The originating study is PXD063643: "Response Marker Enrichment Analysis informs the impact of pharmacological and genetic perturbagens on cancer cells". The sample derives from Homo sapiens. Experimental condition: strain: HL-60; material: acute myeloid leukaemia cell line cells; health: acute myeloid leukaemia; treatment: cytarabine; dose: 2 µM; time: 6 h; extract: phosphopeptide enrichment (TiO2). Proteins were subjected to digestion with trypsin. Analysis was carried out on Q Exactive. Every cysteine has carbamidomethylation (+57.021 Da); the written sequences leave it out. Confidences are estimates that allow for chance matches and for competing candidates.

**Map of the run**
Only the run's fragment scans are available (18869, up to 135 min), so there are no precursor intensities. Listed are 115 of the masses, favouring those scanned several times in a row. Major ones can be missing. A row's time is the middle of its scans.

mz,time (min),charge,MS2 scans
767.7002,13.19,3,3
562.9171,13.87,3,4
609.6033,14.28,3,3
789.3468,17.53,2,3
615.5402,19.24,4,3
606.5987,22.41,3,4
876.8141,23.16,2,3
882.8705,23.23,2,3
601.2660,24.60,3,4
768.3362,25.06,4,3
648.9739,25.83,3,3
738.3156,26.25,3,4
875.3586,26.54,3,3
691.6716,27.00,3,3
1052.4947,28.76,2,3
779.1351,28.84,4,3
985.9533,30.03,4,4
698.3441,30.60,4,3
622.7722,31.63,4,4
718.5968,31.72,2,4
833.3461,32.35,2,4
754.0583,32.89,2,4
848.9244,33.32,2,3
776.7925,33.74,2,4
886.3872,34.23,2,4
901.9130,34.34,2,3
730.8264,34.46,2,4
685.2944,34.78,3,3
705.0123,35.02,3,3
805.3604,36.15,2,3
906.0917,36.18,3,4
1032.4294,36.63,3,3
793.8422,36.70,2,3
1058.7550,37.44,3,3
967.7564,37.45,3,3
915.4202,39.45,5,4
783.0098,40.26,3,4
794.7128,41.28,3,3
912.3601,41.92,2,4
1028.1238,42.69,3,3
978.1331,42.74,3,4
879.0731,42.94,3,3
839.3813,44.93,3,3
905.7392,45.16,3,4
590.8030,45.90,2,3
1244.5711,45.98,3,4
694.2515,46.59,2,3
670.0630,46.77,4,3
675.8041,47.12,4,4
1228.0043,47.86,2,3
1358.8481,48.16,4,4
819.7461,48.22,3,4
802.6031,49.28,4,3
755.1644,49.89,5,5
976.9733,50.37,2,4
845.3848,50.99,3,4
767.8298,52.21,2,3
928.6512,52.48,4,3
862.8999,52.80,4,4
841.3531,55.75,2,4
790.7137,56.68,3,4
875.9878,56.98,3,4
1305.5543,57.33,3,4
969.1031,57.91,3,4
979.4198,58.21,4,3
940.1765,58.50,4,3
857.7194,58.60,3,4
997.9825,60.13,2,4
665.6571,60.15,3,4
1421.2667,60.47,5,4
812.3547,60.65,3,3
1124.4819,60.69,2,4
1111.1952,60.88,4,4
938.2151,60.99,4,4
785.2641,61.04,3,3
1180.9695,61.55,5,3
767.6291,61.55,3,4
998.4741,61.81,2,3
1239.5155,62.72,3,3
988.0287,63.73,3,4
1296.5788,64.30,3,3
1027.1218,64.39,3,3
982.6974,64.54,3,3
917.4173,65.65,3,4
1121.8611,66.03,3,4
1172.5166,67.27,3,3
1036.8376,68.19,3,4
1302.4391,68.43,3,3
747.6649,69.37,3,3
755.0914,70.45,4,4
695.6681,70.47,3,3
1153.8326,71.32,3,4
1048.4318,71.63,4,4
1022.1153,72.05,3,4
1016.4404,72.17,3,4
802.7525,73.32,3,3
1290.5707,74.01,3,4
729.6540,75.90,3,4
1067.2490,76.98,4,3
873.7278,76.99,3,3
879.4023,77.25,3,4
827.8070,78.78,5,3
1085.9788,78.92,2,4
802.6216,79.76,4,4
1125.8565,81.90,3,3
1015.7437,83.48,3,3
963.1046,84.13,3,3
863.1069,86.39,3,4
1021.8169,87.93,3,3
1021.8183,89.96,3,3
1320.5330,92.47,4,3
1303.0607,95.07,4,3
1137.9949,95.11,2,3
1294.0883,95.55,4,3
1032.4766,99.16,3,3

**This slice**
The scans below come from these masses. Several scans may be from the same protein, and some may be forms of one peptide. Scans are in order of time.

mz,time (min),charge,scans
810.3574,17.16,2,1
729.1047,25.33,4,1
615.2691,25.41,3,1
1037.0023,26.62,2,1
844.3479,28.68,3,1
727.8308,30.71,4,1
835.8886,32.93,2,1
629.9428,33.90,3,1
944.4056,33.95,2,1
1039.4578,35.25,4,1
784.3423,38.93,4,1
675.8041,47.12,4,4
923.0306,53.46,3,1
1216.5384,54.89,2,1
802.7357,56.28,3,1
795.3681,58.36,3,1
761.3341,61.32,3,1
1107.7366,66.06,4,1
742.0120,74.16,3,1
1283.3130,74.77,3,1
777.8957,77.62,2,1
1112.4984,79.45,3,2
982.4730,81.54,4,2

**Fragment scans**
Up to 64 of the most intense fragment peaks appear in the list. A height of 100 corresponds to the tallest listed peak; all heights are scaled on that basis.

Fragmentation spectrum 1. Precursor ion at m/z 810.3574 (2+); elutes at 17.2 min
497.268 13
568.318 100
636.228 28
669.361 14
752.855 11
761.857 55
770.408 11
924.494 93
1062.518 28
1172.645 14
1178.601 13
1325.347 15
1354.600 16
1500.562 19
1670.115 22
Peak assignments: 497.268 y10-H3PO4^2, 568.318 y5, 669.361 y6, 770.408 y7, 924.494 y9
Leading candidate: TQDPSS(ph)PGTTPPQAR (more likely than not, 70%); or TQDPS(ph)SPGTTPPQAR (less likely, 10%); or T(ph)QDPSSPGTTPPQAR (less likely, 10%)
Source protein: Chromatin assembly factor 1 subunit B (CHAF1B, Q13112)

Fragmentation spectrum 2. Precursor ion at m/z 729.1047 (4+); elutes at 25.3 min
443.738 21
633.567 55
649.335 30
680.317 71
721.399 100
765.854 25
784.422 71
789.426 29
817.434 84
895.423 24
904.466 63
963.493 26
Peak assignments: 443.738 b10-H2O^2, 649.335 b7, 721.399 y13^2, 784.422 y15-H3PO4^2, 817.434 b9, 904.466 b10
Leading candidate: GPGPRPSPASSQEGS(ph)PQLQHHSSGILPK (about even, 55%); or another sequence or form (about even, 45%)
Source protein: PH and SEC7 domain-containing protein 4 (PSD4, Q8NDX1), if the peptide is right

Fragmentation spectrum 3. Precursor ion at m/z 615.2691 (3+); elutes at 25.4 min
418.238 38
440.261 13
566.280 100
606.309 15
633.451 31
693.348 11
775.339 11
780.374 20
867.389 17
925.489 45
Peak assignments: 418.238 y4, 606.309 y6, 693.348 y7, 780.374 y8, 867.389 y9
Leading candidate: DAPTS(ph)PASVASSSSTPSSK (about even, 40%); or DAPTSPASVAS(ph)SSSTPSSK (less likely, 20%); or DAPTSPAS(ph)VASSSSTPSSK (less likely, 20%); or DAPT(ph)SPASVASSSSTPSSK (less likely, 5%)
Source protein: Transducin-like enhancer protein 3 (TLE3, Q04726)

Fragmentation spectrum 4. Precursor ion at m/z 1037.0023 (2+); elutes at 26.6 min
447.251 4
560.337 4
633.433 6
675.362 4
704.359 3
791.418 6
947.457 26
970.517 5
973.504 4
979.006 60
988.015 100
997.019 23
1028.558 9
Peak assignments: 447.251 y4, 560.337 y5, 675.362 y6, 704.359 b6, 791.418 b7, 947.457 b9-H3PO4, 988.015 precursor-H3PO4^2, 1028.558 y9
Leading candidate: RYPSSISSS(ph)PQKDLTQAK (about even, 50%); or RYPSSIS(ph)SSPQKDLTQAK (less likely, 10%); or RYPSSISS(ph)SPQKDLTQAK (less likely, 10%); or RYPS(ph)SISSSPQKDLTQAK (less likely, 5%); or another sequence or form (less likely, 25%)
Source protein: Ubiquitin-associated protein 2-like (UBAP2L, Q14157), if the peptide is right

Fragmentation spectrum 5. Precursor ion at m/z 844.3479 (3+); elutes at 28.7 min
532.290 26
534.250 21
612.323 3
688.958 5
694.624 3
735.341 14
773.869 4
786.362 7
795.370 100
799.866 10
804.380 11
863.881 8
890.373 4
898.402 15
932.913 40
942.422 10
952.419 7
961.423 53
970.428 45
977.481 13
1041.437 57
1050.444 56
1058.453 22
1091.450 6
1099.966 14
Peak assignments: 534.250 y9^2, 735.341 y13^2, 799.866 y14^2, 863.881 y15^2, 898.402 y16-H3PO4^2, 952.419 y8-H2O, 970.428 y8, 1050.444 y19-H3PO4^2, 1099.966 y20-H3PO4^2
Leading candidate: FSVCGSS(ph)QESDSLPNSAHDRDR (more likely than not, 80%); or FSVCGS(ph)SQESDSLPNSAHDRDR (less likely, 5%)
Source protein: Fidgetin-like protein 1 (FIGNL1, Q6PIW4)

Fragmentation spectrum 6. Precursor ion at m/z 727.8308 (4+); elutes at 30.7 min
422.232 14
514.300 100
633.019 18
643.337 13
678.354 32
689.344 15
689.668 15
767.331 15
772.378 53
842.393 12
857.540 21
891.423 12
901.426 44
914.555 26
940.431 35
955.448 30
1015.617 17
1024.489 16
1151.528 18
Peak assignments: 514.300 y4, 643.337 y5, 772.378 y6, 891.423 b17-H3PO4^2, 901.426 y7, 940.431 b17^2, 955.448 b18-H3PO4^2
Leading candidate: KVS(ph)MGKPDPLRDSGTDDQEEEPLER (less likely, 25%); or KVSMGKPDPLRDS(ph)GTDDQEEEPLER (less likely, 20%); or KVSMGKPDPLRDSGT(ph)DDQEEEPLER (less likely, 15%); or another sequence or form (about even, 40%)
Source protein: Ribonuclease H2 subunit C (RNASEH2C, Q8TDP1), if the peptide is right

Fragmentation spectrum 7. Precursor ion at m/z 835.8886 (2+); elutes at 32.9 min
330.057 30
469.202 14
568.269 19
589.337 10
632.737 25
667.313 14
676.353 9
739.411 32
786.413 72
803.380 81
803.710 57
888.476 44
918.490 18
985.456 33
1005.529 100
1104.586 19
Peak assignments: 469.202 b5-H3PO4, 568.269 b6-H3PO4, 589.337 y6, 676.353 y7, 918.490 y9, 1005.529 y10, 1104.586 y11
Leading candidate: VGS(ph)QDVSLESSQAVGK (highly likely, 90%)
Source protein: Terminal nucleotidyltransferase 4B (TENT4B, Q8NDF8)

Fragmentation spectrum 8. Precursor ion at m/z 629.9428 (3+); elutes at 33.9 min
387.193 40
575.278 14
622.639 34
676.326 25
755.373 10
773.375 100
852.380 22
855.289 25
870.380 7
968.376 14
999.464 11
Peak assignments: 387.193 y7^2, 575.278 y5, 676.326 y6, 755.373 y7-H2O, 773.375 y7, 855.289 b7, 968.376 b8
Leading candidate: KNSS(ph)QDDLFPTSDTPR (about even, 45%); or KNS(ph)SQDDLFPTSDTPR (about even, 45%)
Source protein: RNA polymerase II-associated protein 3 (RPAP3, Q9H6T3)

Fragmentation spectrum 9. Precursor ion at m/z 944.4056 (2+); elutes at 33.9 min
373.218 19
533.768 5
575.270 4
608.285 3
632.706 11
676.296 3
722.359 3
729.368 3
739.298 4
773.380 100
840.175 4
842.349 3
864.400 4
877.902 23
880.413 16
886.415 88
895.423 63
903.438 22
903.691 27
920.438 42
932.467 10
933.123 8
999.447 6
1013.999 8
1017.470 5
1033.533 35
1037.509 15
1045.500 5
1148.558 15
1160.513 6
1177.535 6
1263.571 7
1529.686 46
Peak assignments: 373.218 y3, 575.270 y5, 608.285 b11-H3PO4^2, 773.380 y7, 895.423 precursor-H3PO4^2, 903.438 y8-NH3, 920.438 y8, 1017.470 b9-H3PO4, 1033.533 y9, 1148.558 y10, 1263.571 y11
Leading candidate: KNSS(ph)QDDLFPTSDTPR (about even, 50%); or KNS(ph)SQDDLFPTSDTPR (about even, 40%)
Source protein: RNA polymerase II-associated protein 3 (RPAP3, Q9H6T3)

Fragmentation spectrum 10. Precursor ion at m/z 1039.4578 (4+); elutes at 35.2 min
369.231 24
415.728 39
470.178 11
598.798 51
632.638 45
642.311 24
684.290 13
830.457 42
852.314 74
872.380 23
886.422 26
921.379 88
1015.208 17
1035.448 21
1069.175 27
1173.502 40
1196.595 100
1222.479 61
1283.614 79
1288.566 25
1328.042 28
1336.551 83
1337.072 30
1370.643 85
Peak assignments: 598.798 y11^2, 642.311 y12^2, 852.314 b8-H3PO4, 872.380 b17-H3PO4^2, 886.422 y8, 921.379 b17^2, 1069.175 y31^3, 1173.502 b23-H3PO4^2, 1196.595 y11, 1222.479 b23^2, 1283.614 y12, 1328.042 b25-NH3^2, 1336.551 b25^2, 1370.643 y13
Leading candidate: NTADHDES(ph)PPRTPTGNAPSSESDIDISSPNVSHDESIAK (about even, 40%); or NT(ph)ADHDESPPRTPTGNAPSSESDIDISSPNVSHDESIAK (less likely, 10%); or NTADHDESPPRT(ph)PTGNAPSSESDIDISSPNVSHDESIAK (less likely, 5%); or another sequence or form (about even, 45%)
Source protein: Histone acetyltransferase KAT7 (KAT7, O95251), if the peptide is right

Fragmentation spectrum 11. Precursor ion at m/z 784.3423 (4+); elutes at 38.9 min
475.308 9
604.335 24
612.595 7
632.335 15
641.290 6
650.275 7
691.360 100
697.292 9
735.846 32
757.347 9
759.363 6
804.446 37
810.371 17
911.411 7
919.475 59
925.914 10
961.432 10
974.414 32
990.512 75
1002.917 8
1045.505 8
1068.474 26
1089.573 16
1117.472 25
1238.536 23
Peak assignments: 604.335 y5, 691.360 y6, 757.347 y14^2, 804.446 y7, 919.475 y8, 974.414 b18-H3PO4^2, 990.512 y9, 1089.573 y10
Leading candidate: VESEES(ph)GDEEGKKHSS(ph)GIVADLSEQSLK (less likely, 15%); or VES(ph)EESGDEEGKKHSS(ph)GIVADLSEQSLK (less likely, 15%); or VESEES(ph)GDEEGKKHS(ph)SGIVADLSEQSLK (less likely, 15%); or VES(ph)EESGDEEGKKHS(ph)SGIVADLSEQSLK (less likely, 15%); or another sequence or form (about even, 40%)
Source protein: Protein phosphatase 1 regulatory subunit 7 (PPP1R7, Q15435), if the peptide is right

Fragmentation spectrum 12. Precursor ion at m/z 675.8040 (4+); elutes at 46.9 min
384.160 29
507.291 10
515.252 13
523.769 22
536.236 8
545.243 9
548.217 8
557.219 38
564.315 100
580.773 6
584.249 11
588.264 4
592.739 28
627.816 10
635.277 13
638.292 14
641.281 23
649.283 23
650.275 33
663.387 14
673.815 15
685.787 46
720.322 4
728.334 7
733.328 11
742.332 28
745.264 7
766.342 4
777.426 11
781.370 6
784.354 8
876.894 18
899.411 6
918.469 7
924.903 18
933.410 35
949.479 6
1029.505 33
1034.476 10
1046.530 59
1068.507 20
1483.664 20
Peak assignments: 515.252 b10-NH3^2, 523.769 b10^2, 627.816 b12^2, 638.292 b6, 949.479 b9, 1029.505 b10-NH3, 1046.530 b10, 1483.664 b14-H3PO4
Leading candidate: SADHRATLPPAHCS(ph)PAAKPPAT(ph)MR (highly likely, 85%); or another sequence or form (less likely, 15%)
Source protein: A disintegrin and metalloproteinase with thrombospondin motifs 10 (ADAMTS10, Q9H324)

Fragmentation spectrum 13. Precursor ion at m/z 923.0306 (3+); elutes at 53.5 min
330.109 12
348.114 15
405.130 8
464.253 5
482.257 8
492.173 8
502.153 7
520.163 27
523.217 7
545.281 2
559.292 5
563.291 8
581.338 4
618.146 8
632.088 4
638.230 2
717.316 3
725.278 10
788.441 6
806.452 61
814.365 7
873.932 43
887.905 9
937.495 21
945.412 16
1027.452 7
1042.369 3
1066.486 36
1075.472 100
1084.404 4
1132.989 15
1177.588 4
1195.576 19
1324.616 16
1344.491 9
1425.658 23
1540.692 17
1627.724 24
Peak assignments: 520.163 b5-H3PO4, 523.217 PYDF internal, 563.291 PQVHT internal, 581.338 y5, 618.146 b5, 725.278 PYDFSD internal, 788.441 y7-H2O, 806.452 y7, 814.365 y14^2, 887.905 y15^2, 937.495 y8, 945.412 y16^2, 1042.369 b9-H3PO4, 1075.472 y18^2, 1132.989 y19^2, 1195.576 y10, 1324.616 y11, 1425.658 y12, 1540.692 y13, 1627.724 y14
Leading candidate: GDS(ph)YDPYDFSDTEEEMPQVHTPK (almost certain, 98%)
Source protein: DNA replication licensing factor MCM3 (MCM3, P25205)

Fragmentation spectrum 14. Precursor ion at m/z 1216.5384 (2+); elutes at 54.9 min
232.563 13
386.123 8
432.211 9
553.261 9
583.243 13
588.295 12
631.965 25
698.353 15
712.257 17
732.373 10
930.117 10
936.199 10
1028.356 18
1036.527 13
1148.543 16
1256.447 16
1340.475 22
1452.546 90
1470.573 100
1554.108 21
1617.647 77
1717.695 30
Peak assignments: 588.295 y6, 698.353 y7-H2O, 712.257 b6, 1028.356 b9, 1256.447 b11, 1340.475 b12-NH3, 1452.546 b13-H2O, 1470.573 b13, 1617.647 b14
Leading candidate: HDSEQDNSDNNTIFVQGLGENV (highly likely, 90%)
Source protein: RNA-binding protein FUS (FUS, P35637)

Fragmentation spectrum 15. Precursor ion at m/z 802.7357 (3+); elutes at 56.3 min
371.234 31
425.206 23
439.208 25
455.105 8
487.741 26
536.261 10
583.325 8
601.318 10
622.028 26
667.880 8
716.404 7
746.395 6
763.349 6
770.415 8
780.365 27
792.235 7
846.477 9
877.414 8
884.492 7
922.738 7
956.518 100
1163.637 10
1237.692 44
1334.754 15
Peak assignments: 371.234 y3, 439.208 b10-H3PO4^2, 487.741 b11-H3PO4^2, 536.261 b12-H3PO4^2, 583.325 y5, 667.880 y12^2, 716.404 y13^2, 746.395 y6, 780.365 b9-H3PO4, 877.414 b10-H3PO4, 956.518 y8, 1237.692 y11, 1334.754 y12
Leading candidate: HGLTSGSAS(ph)PPPPALPLYPDPVR (about even, 50%); or HGLTSGS(ph)ASPPPPALPLYPDPVR (less likely, 15%); or HGLTS(ph)GSASPPPPALPLYPDPVR (less likely, 15%); or HGLT(ph)SGSASPPPPALPLYPDPVR (less likely, 10%)
Source protein: Zinc finger protein 592 (ZNF592, Q92610)

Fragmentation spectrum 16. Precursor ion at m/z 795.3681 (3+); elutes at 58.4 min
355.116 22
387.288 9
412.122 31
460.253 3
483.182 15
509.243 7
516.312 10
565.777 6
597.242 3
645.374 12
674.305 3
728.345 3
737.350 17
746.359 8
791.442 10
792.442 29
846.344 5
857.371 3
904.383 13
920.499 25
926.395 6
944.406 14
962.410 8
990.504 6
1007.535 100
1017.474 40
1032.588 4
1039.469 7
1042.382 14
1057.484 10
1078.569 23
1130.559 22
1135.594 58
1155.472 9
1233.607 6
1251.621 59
Peak assignments: 460.253 b9-H3PO4^2, 509.243 b9^2, 565.777 b10^2, 597.242 y5, 674.305 b6-H2O, 857.371 y8-H3PO4, 904.383 b8, 944.406 y9-H3PO4, 1017.474 b9, 1032.588 b10-H3PO4, 1042.382 y9, 1057.484 y10-H3PO4, 1130.559 b10, 1155.472 y10
Leading candidate: GRLT(ph)PSPDIIVLSDNEASS(ph)PR (less likely, 35%); or GRLTPS(ph)PDIIVLSDNEASS(ph)PR (less likely, 35%); or GRLT(ph)PSPDIIVLSDNEAS(ph)SPR (less likely, 10%); or GRLTPS(ph)PDIIVLSDNEAS(ph)SPR (less likely, 10%)
Source protein: Transcriptional repressor p66-beta (GATAD2B, Q8WXI9)

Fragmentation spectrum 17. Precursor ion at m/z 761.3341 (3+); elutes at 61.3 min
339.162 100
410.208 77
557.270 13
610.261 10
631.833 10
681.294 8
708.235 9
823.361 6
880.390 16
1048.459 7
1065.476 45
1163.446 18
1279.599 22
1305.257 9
Peak assignments: 339.162 b3, 410.208 b4, 557.270 b5, 610.261 y5-H3PO4, 681.294 y6-H3PO4, 708.235 y5, 880.390 y8-H3PO4, 1065.476 y10-H3PO4, 1163.446 y10, 1279.599 y12-H3PO4
Leading candidate: (pyro)-QQVAFYGQTLGQAQAHS(ph)QEQ (highly likely, 90%)
Source protein: Far upstream element-binding protein 3 (FUBP3, Q96I24)

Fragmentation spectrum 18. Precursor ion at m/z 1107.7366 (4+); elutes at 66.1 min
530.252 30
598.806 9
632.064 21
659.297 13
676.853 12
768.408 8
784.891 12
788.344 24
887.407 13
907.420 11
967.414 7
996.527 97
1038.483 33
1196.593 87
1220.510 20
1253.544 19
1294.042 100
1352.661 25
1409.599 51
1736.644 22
Peak assignments: 598.806 y12^2, 676.853 y14^2, 784.891 y16^2, 907.420 y18^2, 996.527 y10, 1038.483 y20^2, 1196.593 y12, 1409.599 y38^3
Leading candidate: LSNPQIEWQNSTIDS(ph)EDGEQFDNMTDGVAEPMHGSLAGVK isolated at M+1 (less likely, 35%); or LSNPQIEWQNS(ph)TIDSEDGEQFDNMTDGVAEPMHGSLAGVK isolated at M+1 (less likely, 10%); or LS(ph)NPQIEWQNSTIDSEDGEQFDNMTDGVAEPMHGSLAGVK isolated at M+1 (less likely, 5%); or LSNPQIEWQNST(ph)IDSEDGEQFDNMTDGVAEPMHGSLAGVK isolated at M+1 (less likely, 5%); or another sequence or form (about even, 45%)
Source protein: Activity-dependent neuroprotector homeobox protein (ADNP, Q9H2P0), if the peptide is right

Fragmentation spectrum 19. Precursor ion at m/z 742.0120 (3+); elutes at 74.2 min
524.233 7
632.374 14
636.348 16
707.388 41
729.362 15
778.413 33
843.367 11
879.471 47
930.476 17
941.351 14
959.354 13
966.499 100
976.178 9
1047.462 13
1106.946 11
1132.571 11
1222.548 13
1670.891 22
Peak assignments: 524.233 b11-H3PO4^2, 636.348 y5, 707.388 y6, 778.413 y7, 843.367 b17-NH3^2, 879.471 y8, 941.351 b10-H2O, 959.354 b10, 966.499 y9, 1047.462 b11-H3PO4
Leading candidate: VGS(ph)HPEGGASWLSTAANFLSR (highly likely, 85%); or VGSHPEGGAS(ph)WLSTAANFLSR (less likely, 5%)
Source protein: Armadillo repeat-containing protein 1 (ARMC1, Q9NVT9)

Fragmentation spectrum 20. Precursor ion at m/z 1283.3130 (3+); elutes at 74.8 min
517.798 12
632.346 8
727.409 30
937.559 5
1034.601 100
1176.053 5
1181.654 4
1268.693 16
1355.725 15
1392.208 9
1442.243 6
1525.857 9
Peak assignments: 517.798 y11^2, 727.409 y8, 937.559 y10, 1034.601 y11, 1181.654 y12, 1268.693 y13, 1355.725 y14, 1442.243 y28^2, 1525.857 y16
Leading candidate: FTSSQTQSPTPPKPPS(ph)PSFELGLSSFPPLPGAAGNLK isolated at M+1 (less likely, 20%); or FTSSQTQS(ph)PTPPKPPSPSFELGLSSFPPLPGAAGNLK isolated at M+1 (less likely, 10%); or FTSSQTQSPT(ph)PPKPPSPSFELGLSSFPPLPGAAGNLK isolated at M+1 (less likely, 10%); or FTSSQTQSPTPPKPPSPS(ph)FELGLSSFPPLPGAAGNLK isolated at M+1 (less likely, 5%); or another sequence or form (about even, 55%)
Source protein: La-related protein 4B (LARP4B, Q92615), if the peptide is right

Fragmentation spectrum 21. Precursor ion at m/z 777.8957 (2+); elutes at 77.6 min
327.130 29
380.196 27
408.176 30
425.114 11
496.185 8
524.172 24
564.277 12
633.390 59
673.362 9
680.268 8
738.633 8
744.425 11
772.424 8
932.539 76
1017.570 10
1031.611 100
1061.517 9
Peak assignments: 327.130 b3-H3PO4, 425.114 b3, 524.172 b4, 633.390 y5, 680.268 b6, 744.425 y6-H2O, 932.539 y8, 1031.611 y9
Leading candidate: (ac)-SS(ph)QVVGIEPLYIK (more likely than not, 65%); or (ac)-S(ph)SQVVGIEPLYIK (less likely, 25%)
Source protein: Steroid hormone receptor ERR1 (ESRRA, P11474)

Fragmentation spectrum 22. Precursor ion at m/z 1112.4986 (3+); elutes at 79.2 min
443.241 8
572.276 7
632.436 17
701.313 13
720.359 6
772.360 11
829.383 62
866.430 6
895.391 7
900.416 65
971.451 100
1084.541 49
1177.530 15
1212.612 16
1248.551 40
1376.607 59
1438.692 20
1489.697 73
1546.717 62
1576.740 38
Peak assignments: 443.241 y5, 572.276 y6, 701.313 y7, 772.360 y8, 829.383 y9, 895.391 y18^2, 900.416 y10, 971.451 y11, 1084.541 y12, 1177.530 b10, 1212.612 y13, 1248.551 b11, 1376.607 b12, 1438.692 y15, 1489.697 b13, 1546.717 b14
Leading candidate: DSLGDFIEHYAQLGPSS(ph)PEQLAAGAEEGGGPR (more likely than not, 75%); or DSLGDFIEHYAQLGPS(ph)SPEQLAAGAEEGGGPR (less likely, 15%)
Source protein: Transcriptional regulator protein Pur-beta (PURB, Q96QR8)

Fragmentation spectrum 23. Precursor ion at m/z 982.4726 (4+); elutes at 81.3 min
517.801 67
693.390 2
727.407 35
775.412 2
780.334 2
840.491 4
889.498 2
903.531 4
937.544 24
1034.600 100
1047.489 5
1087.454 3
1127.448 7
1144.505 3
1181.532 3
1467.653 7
Peak assignments: nothing assigned
Leading candidate: unidentified

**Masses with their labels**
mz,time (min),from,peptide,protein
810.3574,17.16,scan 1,TQDPSS(ph)PGTTPPQAR (site uncertain),CHAF1B
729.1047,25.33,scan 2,GPGPRPSPASSQEGS(ph)PQLQHHSSGILPK (uncertain),"PSD4, if the peptide is right"
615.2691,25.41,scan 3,DAPTS(ph)PASVASSSSTPSSK (site uncertain),TLE3
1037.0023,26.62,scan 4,RYPSSISSS(ph)PQKDLTQAK (uncertain),"UBAP2L, if the peptide is right"
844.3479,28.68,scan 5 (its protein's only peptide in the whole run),FSVCGSS(ph)QESDSLPNSAHDRDR (site uncertain),FIGNL1 (rests on one peptide)
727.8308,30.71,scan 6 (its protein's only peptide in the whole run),KVS(ph)MGKPDPLRDSGTDDQEEEPLER (only a guess),"RNASEH2C, if the peptide is right (rests on one peptide)"
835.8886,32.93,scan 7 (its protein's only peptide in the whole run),VGS(ph)QDVSLESSQAVGK,TENT4B (rests on one peptide)
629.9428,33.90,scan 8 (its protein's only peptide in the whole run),KNSS(ph)QDDLFPTSDTPR (site uncertain),RPAP3 (rests on one peptide)
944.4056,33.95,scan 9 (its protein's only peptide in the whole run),KNSS(ph)QDDLFPTSDTPR (site uncertain),RPAP3 (rests on one peptide)
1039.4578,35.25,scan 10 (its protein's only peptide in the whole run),NTADHDES(ph)PPRTPTGNAPSSESDIDISSPNVSHDESIAK (only a guess),"KAT7, if the peptide is right (rests on one peptide)"
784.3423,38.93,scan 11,VESEES(ph)GDEEGKKHSS(ph)GIVADLSEQSLK (only a guess),"PPP1R7, if the peptide is right"
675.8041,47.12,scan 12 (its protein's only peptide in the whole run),SADHRATLPPAHCS(ph)PAAKPPAT(ph)MR,ADAMTS10 (rests on one peptide)
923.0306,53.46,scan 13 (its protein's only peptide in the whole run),GDS(ph)YDPYDFSDTEEEMPQVHTPK,MCM3 (rests on one peptide)
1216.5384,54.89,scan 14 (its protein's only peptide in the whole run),HDSEQDNSDNNTIFVQGLGENV,FUS (rests on one peptide)
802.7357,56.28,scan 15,HGLTSGSAS(ph)PPPPALPLYPDPVR (site uncertain),ZNF592
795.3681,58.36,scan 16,GRLT(ph)PSPDIIVLSDNEASS(ph)PR (site uncertain),GATAD2B
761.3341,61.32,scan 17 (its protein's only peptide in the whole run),(pyro)-QQVAFYGQTLGQAQAHS(ph)QEQ,FUBP3 (rests on one peptide)
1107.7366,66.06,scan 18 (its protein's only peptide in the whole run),LSNPQIEWQNSTIDS(ph)EDGEQFDNMTDGVAEPMHGSLAGVK isolated at M+1 (only a guess),"ADNP, if the peptide is right (rests on one peptide)"
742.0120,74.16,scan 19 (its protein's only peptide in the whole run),VGS(ph)HPEGGASWLSTAANFLSR (site uncertain),ARMC1 (rests on one peptide)
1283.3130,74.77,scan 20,FTSSQTQSPTPPKPPS(ph)PSFELGLSSFPPLPGAAGNLK isolated at M+1 (only a guess),"LARP4B, if the peptide is right"
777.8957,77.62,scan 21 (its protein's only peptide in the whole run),(ac)-SS(ph)QVVGIEPLYIK (site uncertain),ESRRA (rests on one peptide)
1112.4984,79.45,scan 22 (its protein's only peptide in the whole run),DSLGDFIEHYAQLGPSS(ph)PEQLAAGAEEGGGPR (site uncertain),PURB (rests on one peptide)
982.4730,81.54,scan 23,unknown,-